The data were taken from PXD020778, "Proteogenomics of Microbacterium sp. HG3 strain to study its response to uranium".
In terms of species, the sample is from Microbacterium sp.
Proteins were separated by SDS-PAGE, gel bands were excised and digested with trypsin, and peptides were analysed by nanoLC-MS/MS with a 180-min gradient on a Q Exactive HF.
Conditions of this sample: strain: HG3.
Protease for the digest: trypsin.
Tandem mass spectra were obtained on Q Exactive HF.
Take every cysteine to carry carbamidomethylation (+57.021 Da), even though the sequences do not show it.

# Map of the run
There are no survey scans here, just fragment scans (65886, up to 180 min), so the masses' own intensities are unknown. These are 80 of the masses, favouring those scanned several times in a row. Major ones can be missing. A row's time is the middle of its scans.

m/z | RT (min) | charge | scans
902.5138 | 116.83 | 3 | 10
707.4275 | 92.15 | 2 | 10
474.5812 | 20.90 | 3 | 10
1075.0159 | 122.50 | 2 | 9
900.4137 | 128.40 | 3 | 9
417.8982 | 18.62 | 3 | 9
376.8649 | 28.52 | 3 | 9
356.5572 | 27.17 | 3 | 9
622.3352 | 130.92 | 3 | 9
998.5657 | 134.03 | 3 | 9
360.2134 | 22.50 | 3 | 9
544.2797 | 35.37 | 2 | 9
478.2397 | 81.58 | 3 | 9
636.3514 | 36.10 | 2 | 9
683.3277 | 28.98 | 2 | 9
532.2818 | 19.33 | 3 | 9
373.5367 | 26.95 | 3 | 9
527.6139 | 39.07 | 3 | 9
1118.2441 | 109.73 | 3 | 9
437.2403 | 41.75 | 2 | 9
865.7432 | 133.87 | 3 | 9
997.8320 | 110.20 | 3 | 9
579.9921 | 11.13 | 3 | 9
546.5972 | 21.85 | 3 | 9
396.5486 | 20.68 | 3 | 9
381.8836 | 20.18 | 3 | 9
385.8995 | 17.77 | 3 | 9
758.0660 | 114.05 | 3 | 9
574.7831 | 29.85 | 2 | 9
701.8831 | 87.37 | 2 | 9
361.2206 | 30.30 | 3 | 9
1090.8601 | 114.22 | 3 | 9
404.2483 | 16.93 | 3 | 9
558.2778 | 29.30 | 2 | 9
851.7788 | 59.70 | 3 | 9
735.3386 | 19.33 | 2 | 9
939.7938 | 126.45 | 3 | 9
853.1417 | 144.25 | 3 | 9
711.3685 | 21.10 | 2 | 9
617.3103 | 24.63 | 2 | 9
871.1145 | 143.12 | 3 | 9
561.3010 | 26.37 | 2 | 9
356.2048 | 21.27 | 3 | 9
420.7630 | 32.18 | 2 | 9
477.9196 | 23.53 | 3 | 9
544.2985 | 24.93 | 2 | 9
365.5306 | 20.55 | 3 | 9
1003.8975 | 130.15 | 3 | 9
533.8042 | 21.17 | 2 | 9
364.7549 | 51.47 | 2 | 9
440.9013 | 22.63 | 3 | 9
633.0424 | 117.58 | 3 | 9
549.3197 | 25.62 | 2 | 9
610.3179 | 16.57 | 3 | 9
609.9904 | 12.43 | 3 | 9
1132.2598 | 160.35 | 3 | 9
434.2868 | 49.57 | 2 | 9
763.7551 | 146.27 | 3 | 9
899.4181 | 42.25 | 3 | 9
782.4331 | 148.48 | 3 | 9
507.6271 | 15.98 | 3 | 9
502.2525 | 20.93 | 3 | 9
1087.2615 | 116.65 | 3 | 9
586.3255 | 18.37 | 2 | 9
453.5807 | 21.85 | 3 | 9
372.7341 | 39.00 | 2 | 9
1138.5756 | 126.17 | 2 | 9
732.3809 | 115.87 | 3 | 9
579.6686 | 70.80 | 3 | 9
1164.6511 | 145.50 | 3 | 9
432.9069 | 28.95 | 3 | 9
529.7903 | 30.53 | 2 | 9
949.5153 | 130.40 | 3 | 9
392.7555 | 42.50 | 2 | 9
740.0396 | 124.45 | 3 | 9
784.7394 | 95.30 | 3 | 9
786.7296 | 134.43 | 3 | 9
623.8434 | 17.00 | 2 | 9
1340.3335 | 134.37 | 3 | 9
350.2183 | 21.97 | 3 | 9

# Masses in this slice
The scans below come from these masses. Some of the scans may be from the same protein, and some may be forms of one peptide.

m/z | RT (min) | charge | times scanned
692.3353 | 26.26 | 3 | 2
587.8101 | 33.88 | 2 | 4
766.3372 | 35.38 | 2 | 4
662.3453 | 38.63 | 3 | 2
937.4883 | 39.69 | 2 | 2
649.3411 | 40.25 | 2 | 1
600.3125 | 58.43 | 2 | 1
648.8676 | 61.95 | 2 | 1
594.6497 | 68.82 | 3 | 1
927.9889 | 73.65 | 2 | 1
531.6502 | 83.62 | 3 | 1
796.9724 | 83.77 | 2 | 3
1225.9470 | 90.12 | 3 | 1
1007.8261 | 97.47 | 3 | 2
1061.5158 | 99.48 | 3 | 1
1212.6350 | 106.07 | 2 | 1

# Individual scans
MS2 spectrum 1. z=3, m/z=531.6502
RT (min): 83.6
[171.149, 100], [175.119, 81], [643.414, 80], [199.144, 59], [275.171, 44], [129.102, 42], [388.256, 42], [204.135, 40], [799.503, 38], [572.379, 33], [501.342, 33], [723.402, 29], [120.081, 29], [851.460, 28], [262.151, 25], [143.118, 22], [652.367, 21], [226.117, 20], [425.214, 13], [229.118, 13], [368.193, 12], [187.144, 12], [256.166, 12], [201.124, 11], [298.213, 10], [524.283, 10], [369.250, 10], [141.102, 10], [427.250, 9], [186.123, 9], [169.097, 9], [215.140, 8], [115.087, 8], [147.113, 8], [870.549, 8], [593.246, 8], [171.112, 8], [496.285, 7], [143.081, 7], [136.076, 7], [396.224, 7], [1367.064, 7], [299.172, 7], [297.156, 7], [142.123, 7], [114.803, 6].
Peak annotations:
y1 +K: 147.113
y2 +G: 204.135
y3 +A: 275.171
y4 +L: 388.256
y5 +I: 501.342
y6 +A: 572.379
y7 +A: 643.414
y9 +GV: 799.503
y10 +A: 870.549
b2 +VV: 199.144
b3 +V: 298.213
b4 +E: 427.250
b7 +PAG: 652.367
b8 +A: 723.402
b10 +AG: 851.460
y1-H2O: 129.102
y2-H2O: 186.123
a2: 171.149
int(AA-CO): 115.087
int(PA-CO): 141.102
int(AA): 143.081
int(VA-CO): 143.118
int(PA): 169.097
int(VA): 171.112
int(VE-CO): 201.124
int(PAG): 226.117
int(VE): 229.118
int(AAI): 256.166
int(PAGA): 297.156
int(AAGV): 299.172
int(PAGAA): 368.193
int(AAIL): 369.250
int(PAGAAG): 425.214
Suggested sequence: VVVEPAGAAGVAAILAGK (very high, 99%)

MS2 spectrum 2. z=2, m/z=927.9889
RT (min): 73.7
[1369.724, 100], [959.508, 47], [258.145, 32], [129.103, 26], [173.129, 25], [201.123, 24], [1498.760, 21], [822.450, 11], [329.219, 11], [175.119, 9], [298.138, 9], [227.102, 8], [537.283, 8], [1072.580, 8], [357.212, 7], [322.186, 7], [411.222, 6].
Peak annotations:
y1 +R: 175.119
y2 +F: 322.186
y4 +QS: 537.283
y7 +TAL: 822.450
y8 +H: 959.508
y9 +I: 1072.580
y12 +PEA: 1369.724
y13 +E: 1498.760
b2 +SL: 201.123
b3 +G: 258.145
b4 +V: 357.212
a2: 173.129
a4: 329.219
int(EP): 227.102
int(PEA): 298.138
int(PEAI): 411.222
Suggested sequence: SLGVEPEAIHTALQSFR (very high, 99%)

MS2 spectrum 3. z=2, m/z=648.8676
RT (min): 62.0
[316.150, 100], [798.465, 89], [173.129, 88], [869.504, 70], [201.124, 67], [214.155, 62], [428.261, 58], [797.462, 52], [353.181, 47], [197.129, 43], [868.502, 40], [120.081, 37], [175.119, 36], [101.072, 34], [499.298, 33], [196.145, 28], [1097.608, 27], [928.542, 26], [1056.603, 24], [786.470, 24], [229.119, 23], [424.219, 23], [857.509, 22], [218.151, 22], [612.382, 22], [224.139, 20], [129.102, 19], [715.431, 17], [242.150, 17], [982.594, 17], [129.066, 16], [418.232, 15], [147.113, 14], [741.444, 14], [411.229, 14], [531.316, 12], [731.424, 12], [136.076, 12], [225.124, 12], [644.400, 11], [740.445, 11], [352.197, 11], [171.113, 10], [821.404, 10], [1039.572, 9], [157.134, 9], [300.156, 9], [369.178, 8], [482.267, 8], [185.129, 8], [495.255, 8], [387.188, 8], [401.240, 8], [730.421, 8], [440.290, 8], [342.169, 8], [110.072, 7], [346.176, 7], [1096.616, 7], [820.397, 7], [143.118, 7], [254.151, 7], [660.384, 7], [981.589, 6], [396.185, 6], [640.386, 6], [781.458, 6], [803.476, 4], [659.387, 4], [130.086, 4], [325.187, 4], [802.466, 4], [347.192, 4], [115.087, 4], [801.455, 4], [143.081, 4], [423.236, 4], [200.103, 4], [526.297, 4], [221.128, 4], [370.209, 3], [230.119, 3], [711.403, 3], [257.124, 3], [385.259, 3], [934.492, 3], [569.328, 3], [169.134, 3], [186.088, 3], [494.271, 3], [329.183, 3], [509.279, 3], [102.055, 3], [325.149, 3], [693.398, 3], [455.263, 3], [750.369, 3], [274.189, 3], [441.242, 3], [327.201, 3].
Peak annotations:
y1 +R: 175.119
y2 +V: 274.189
y4 +PG: 428.261
y5 +A: 499.298
y6 +L: 612.382
y7 +Q: 740.445
y8 +G: 797.462
y9 +A: 868.502
y10 +L: 981.589
y11 +D: 1096.616
b2 +SL: 201.124
b3 +D: 316.150
b4-H2O: 411.229
b5-H2O: 482.267
a2: 173.129
int(PGV): 254.151
int(AGQ): 257.124
int(DLA): 300.156
int(APGV): 325.187
Imm-Q: 101.072
Suggested sequence: SLDLAGQLAPGVR (very high, 99%)
Further peaks fit a co-eluting peptide: QIQAAAALLAEAK (2+), giving y1 147.113, y2 218.151, b2 242.150, y3 347.192, b3 370.209, y4 418.232, y5 531.316, y6 644.400, y7 715.431, y8 786.470, y9 857.509, y10 928.542, y11 1056.603

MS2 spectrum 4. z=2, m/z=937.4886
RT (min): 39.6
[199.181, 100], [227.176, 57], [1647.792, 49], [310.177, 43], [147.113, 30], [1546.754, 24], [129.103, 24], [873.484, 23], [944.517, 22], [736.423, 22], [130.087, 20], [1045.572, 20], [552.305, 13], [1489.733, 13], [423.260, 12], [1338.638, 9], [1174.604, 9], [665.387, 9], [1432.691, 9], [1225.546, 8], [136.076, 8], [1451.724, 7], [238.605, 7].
Peak annotations:
y1 +K: 147.113
y2 +Y: 310.177
y3 +L: 423.260
y4 +E: 552.305
y5 +I: 665.387
y6 +A: 736.423
y7 +H: 873.484
y8 +A: 944.517
y9 +T: 1045.572
y10 +E: 1174.604
y13 +GSN: 1432.691
y14 +G: 1489.733
y15 +G: 1546.754
y16 +T: 1647.792
b2 +II: 227.176
b15: 1451.724
y1-H2O: 129.103
y1-NH3: 130.087
a2: 199.181
Imm-Y: 136.076
Suggested sequence: IITGGGSNETAHAIELYK (very high, 99%)

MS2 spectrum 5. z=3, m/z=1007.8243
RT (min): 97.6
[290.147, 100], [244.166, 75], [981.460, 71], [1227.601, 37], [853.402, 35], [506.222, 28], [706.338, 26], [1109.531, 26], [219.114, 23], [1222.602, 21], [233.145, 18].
Peak annotations:
y2 +DR: 290.147
y4 +TD: 506.222
y7 +FSI: 853.402
y8 +Q: 981.460
y10 +LQ: 1222.602
b7: 706.338
Suggested sequence: TTFDGAIAPGPKDWDINLQQFSITDDR (high, 90%)

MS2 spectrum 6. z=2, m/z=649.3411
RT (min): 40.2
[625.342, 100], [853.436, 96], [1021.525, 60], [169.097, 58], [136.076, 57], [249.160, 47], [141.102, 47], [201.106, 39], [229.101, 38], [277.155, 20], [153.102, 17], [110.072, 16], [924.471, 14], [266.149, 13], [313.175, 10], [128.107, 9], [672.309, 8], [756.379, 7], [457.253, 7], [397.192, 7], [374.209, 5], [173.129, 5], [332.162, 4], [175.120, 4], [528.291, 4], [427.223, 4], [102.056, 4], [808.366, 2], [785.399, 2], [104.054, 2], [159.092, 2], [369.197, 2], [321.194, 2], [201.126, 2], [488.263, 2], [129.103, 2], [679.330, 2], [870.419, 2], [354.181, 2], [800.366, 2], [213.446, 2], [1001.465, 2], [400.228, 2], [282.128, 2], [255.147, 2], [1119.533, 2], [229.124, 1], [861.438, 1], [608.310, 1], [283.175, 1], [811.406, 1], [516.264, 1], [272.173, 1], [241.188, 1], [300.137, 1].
Peak annotations:
y1 +R: 175.120
y2 +P: 272.173
y4 +GA: 400.228
y5 +G: 457.253
y6 +A: 528.291
y7 +P: 625.342
y7²⁺: 313.175
y8 +M: 756.379
y9 +P: 853.436
y9²⁺: 427.223
y10 +A: 924.471
y11 +P: 1021.525
b2 +YL: 277.155
b3 +P: 374.209
y2-NH3: 255.147
y7-NH3: 608.310
a2: 249.160
int(PA-CO): 141.102
int(PA): 169.097
int(PM-CO): 201.106
int(PM): 229.101
int(PAP): 266.149
int(APM): 300.137
int(PAGGA): 354.181
int(PAPM): 397.192
Imm-M: 104.054
Imm-Y: 136.076
Suggested sequence: YLPAPMPAGGAPR (very high, 99%)

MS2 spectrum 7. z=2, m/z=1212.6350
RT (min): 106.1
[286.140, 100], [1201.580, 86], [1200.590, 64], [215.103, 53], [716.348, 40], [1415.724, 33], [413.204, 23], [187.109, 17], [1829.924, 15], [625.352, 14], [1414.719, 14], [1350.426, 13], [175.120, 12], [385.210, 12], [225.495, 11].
Peak annotations:
y6: 716.348
y11: 1200.590
y13 +TL: 1414.719
b2 +DV: 215.103
b3 +A: 286.140
b4 +V: 385.210
a2: 187.109
int(PLSD): 413.204
y13 M+1: 1415.724
Suggested sequence: DVAVPLSDLVTLPQSATPDDIEK selected as M+1 (high, 90%)

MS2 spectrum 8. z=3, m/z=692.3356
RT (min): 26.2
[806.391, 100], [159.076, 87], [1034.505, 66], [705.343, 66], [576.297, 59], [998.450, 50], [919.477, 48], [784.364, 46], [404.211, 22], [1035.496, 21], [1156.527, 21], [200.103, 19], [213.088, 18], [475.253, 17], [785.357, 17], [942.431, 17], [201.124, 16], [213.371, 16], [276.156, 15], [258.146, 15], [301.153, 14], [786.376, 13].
Peak annotations:
y2 +EK: 276.156
y3 +Q: 404.211
y4 +A: 475.253
y5 +T: 576.297
y6 +E: 705.343
y7 +T: 806.391
y8 +L: 919.477
y9 +D: 1034.505
b2 +AS: 159.076
b9: 942.431
b11 +VD: 1156.527
y2-H2O: 258.146
int(AQ): 200.103
int(PD): 213.088
int(TAQ): 301.153
Suggested sequence: ASPDDRTAQVDLTETAQEK (very high, 99%)

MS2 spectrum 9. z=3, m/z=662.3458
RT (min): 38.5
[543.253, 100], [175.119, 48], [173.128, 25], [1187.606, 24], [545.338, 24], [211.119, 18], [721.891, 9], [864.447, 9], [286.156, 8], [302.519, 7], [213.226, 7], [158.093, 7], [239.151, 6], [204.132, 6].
Peak annotations:
y1 +R: 175.119
y5: 545.338
y11: 1187.606
y13²⁺ +VR: 721.891
b5: 543.253
y1-NH3: 158.093
b2-NH3: 211.119
Suggested sequence: ARAEDVRPPEGFDVVTAR (high, 90%)

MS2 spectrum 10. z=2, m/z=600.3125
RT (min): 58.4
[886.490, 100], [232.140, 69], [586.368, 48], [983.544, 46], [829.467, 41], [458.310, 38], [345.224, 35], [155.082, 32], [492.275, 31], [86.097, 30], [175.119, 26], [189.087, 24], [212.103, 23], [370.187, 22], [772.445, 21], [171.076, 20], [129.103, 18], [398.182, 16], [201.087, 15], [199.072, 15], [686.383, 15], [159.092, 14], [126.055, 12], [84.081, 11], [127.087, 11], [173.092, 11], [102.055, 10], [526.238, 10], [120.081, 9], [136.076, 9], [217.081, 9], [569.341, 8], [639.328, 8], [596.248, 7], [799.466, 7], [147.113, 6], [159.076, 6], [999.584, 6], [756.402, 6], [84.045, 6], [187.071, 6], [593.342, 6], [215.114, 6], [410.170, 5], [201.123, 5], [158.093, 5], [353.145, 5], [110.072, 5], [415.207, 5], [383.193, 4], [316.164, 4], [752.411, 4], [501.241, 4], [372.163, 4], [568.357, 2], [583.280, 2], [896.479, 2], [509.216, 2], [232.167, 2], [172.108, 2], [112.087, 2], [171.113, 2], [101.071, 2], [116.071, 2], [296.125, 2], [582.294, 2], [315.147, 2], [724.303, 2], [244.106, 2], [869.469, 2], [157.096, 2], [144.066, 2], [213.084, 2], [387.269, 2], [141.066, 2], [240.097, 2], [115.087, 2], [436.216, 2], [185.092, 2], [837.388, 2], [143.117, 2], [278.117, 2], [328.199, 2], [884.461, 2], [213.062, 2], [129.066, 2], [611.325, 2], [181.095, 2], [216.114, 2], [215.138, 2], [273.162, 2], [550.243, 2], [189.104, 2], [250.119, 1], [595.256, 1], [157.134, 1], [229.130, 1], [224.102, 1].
Peak annotations:
y1 +R: 175.119
y2 +G: 232.140
y3 +I: 345.224
y4 +L: 458.310
y5 +Q: 586.368
y6 +W: 772.445
y7 +G: 829.467
y8 +G: 886.490
y9 +P: 983.544
y9²⁺: 492.275
b2 +ES: 217.081
y1-NH3: 158.093
y2-NH3: 215.114
y3-NH3: 328.199
y5-NH3: 569.341
y8-NH3: 869.469
b2-H2O: 199.072
b3-H2O: 296.125
b4-H2O: 353.145
b5-H2O: 410.170
b6-H2O: 596.248
b7-H2O: 724.303
b8-H2O: 837.388
a1: 102.055
a2: 189.087
int(PG-CO): 127.087
int(IG-CO): 143.117
int(PG): 155.082
int(SP-CO): 157.096
int(IG): 171.113
int(SP): 185.092
int(PGG): 212.103
int(GW-CO): 216.114
int(GW): 244.106
int(WQ): 315.147
int(PGGW): 398.182
int(PGGWQ): 526.238
int(PGGWQL): 639.328
Imm-E-H2O: 84.045
Imm-L/I: 86.097
Imm-Q: 101.071
Imm-R-NH3: 112.087
Imm-W: 159.092
Suggested sequence: ESPGGWQLIGR (very high, 99%)
Further peaks fit a co-eluting peptide: AELSISPDVIR (2+), giving b2 201.087, y3 387.269, y6 686.383, y7 799.466, y9 999.584

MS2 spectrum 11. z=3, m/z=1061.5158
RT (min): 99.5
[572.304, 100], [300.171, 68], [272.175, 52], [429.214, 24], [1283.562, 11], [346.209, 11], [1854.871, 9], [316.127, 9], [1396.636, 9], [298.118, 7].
Peak annotations:
y4: 346.209
y6 +PE: 572.304
y17: 1854.871
b2 +IW: 300.171
b3 +E: 429.214
a2: 272.175
Suggested sequence: IWEWDQSAVVIGSFQSYRNEVDPEGAAK selected as M+1 (low, 45%); alternatively IWEWNESAVVIGSFQSYRNEVDPEGAAK selected as M+1 (very low, 15%)

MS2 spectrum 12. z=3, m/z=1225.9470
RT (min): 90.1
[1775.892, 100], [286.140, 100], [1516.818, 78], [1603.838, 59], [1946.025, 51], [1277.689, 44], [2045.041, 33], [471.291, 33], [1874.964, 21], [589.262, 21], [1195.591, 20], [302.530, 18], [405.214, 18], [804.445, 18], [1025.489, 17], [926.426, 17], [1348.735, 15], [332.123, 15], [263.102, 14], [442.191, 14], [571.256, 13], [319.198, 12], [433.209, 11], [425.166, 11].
Peak annotations:
y3 +ATK: 319.198
y7: 804.445
y12: 1277.689
y13 +A: 1348.735
y15 +PA: 1516.818
y16 +S: 1603.838
y18 +GD: 1775.892
y19 +V: 1874.964
y20 +A: 1946.025
y21 +V: 2045.041
b3 +AVD: 286.140
b4 +F: 433.209
b6-H2O: 589.262
a4: 405.214
int(DF): 263.102
Suggested sequence: AVDFSSPYYTTTQAVVAVGDSPAASATTIDELKATK (high, 90%)

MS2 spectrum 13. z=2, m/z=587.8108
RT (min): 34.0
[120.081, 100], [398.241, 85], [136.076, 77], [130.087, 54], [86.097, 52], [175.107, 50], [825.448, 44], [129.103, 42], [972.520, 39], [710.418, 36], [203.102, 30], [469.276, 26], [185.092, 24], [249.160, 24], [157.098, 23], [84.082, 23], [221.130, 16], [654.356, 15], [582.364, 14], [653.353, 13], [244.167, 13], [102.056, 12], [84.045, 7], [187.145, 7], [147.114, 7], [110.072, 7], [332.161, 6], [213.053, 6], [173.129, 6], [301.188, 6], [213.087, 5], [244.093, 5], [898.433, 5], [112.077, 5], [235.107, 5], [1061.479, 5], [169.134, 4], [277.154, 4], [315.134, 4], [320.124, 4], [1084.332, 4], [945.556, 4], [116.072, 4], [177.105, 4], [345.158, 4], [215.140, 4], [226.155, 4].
Peak annotations:
y1 +K: 147.114
y2 +P: 244.167
y3 +G: 301.188
y4 +P: 398.241
y5 +A: 469.276
y6 +I: 582.364
y8 +GA: 710.418
y9 +D: 825.448
y10 +F: 972.520
b2 +TT: 203.102
y1-H2O: 129.103
y1-NH3: 130.087
y2-H2O: 226.155
b2-H2O: 185.092
b3-H2O: 332.161
a2: 175.107
int(DGA): 244.093
int(FDG): 320.124
Imm-K-NH3: 84.082
Imm-L/I: 86.097
Imm-F: 120.081
Suggested sequence: TTFDGAIAPGPK (very high, 99%)

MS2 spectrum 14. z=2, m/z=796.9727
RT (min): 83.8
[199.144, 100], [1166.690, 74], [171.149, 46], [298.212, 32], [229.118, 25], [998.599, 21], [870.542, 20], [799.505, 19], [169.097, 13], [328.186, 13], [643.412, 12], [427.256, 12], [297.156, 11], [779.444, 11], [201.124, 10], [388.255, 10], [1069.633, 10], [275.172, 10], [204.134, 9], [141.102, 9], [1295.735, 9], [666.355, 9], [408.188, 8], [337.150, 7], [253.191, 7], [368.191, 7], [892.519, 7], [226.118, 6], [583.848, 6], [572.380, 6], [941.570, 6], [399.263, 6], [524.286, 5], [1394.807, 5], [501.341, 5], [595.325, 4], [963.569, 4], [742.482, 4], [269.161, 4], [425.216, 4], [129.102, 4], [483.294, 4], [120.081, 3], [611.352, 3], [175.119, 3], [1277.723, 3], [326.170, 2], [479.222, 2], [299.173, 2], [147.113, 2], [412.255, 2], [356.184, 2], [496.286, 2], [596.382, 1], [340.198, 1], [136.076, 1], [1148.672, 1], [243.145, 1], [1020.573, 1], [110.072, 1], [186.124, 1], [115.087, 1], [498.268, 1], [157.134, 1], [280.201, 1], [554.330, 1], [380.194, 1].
The same neutral mass as scan 1, in a different charge state and at about the same time. Shared peaks include scan 1's y2, y3, y4, y5, y6, y7, y9 and y10.
Peak annotations:
y1 +K: 147.113
y2 +G: 204.134
y3 +A: 275.172
y4 +L: 388.255
y5 +I: 501.341
y6 +A: 572.380
y7 +A: 643.412
y8 +V: 742.482
y9 +G: 799.505
y10 +A: 870.542
y11 +A: 941.570
y12 +G: 998.599
y13 +A: 1069.633
y14 +P: 1166.690
y14²⁺: 583.848
y15 +E: 1295.735
y16 +V: 1394.807
b2 +VV: 199.144
b3 +V: 298.212
b4 +E: 427.256
y1-H2O: 129.102
y2-H2O: 186.124
y15-H2O: 1277.723
b3-H2O: 280.201
a2: 171.149
a4: 399.263
int(PA-CO): 141.102
int(PA): 169.097
int(VE-CO): 201.124
int(PAG): 226.118
int(VE): 229.118
int(PAGA): 297.156
int(AAGV): 299.173
int(VEP): 326.170
int(VVE): 328.186
int(PAGAA): 368.191
int(PAGAAG): 425.216
Suggested sequence: VVVEPAGAAGVAAILAGK (very high, 99%)

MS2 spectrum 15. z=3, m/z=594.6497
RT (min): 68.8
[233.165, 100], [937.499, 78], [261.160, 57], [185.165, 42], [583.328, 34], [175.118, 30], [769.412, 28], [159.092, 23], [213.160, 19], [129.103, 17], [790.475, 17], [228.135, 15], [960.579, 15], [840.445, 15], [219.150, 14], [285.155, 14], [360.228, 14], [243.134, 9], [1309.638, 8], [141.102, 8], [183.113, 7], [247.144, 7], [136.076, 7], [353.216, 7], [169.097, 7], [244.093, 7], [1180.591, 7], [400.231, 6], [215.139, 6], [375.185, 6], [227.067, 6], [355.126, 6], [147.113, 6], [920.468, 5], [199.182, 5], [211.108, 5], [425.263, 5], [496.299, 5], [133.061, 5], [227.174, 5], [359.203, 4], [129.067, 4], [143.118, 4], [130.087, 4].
Peak annotations:
y1 +R: 175.118
y3 +HL: 425.263
y4 +A: 496.299
y5 +S: 583.328
y6 +W: 769.412
y7 +A: 840.445
y8 +P: 937.499
y10 +DQ: 1180.591
y11 +E: 1309.638
b2 +IF: 261.160
b3 +V: 360.228
y8-NH3: 920.468
a2: 233.165
int(PA-CO): 141.102
int(PA): 169.097
int(VI-CO): 185.165
int(VI): 213.160
int(IE-CO): 215.139
int(FV-CO): 219.150
int(IE): 243.134
int(DQ): 244.093
int(FV): 247.144
Imm-W: 159.092
Suggested sequence: IFVIEDQPAWSAHLR (very high, 99%)

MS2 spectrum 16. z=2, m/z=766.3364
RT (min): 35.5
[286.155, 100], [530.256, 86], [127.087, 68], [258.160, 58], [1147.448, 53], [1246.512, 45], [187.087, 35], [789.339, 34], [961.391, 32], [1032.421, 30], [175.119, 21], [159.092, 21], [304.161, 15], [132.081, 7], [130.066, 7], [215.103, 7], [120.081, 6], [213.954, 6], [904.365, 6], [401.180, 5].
Peak annotations:
y1 +R: 175.119
y2 +E: 304.161
y4 +PE: 530.256
y7 +GSD: 789.339
y8 +D: 904.365
y9 +G: 961.391
y10 +A: 1032.421
y11 +D: 1147.448
y12 +V: 1246.512
b2 +VW: 286.155
a2: 258.160
int(VD): 215.103
int(WVD): 401.180
Imm-W: 159.092
Suggested sequence: VWVDAGDGSDPEER (very high, 99%)

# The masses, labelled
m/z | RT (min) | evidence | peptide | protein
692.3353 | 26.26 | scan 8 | ASPDDRTAQVDLTETAQEK | -
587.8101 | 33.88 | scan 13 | TTFDGAIAPGPK | ABC transporter substrate-binding protein (A0AAJ6AN79)
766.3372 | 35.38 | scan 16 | VWVDAGDGSDPEER | Membrane fusion protein biotin-lipoyl like domain-containing protein (A0AAJ5V940)
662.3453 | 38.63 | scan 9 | ARAEDVRPPEGFDVVTAR | -
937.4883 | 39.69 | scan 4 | IITGGGSNETAHAIELYK | dapA
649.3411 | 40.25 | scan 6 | YLPAPMPAGGAPR | dnaX
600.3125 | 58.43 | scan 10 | ESPGGWQLIGR | 5-oxoprolinase/urea amidolyase family protein (A0AAD3ZY50)
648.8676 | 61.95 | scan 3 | SLDLAGQLAPGVR | 5-oxoprolinase/urea amidolyase family protein (A0AAD3ZY50)
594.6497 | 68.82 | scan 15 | IFVIEDQPAWSAHLR | DUF4143 domain-containing protein (A0AAJ5VBN4)
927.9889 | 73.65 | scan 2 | SLGVEPEAIHTALQSFR | a variant or close relative of murD
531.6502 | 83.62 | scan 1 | VVVEPAGAAGVAAILAGK | ilvA
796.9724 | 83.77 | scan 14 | VVVEPAGAAGVAAILAGK | ilvA
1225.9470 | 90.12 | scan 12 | AVDFSSPYYTTTQAVVAVGDSPAASATTIDELKATK | ABC transporter substrate-binding protein (A0AAJ6AN79)
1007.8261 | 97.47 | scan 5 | TTFDGAIAPGPKDWDINLQQFSITDDR | ABC transporter substrate-binding protein (A0AAJ6AN79)
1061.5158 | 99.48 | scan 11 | IWEWDQSAVVIGSFQSYRNEVDPEGAAK selected as M+1 (only a guess) | -
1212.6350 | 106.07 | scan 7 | DVAVPLSDLVTLPQSATPDDIEK selected as M+1 | -

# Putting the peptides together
- Scans 3 and 10: 2 peptides of 5-oxoprolinase/urea amidolyase family protein (F6W70_11615, A0AAD3ZY50, Microbacterium maritypicum). These scans cover residues 163-173 and 518-530 of its 539 residues.
- Scans 5, 12 and 13: 3 peptides of ABC transporter substrate-binding protein (PWF71_17150, A0AAJ6AN79, Microbacterium maritypicum). These scans cover residues 98-124 and 127-162 of its 283 residues.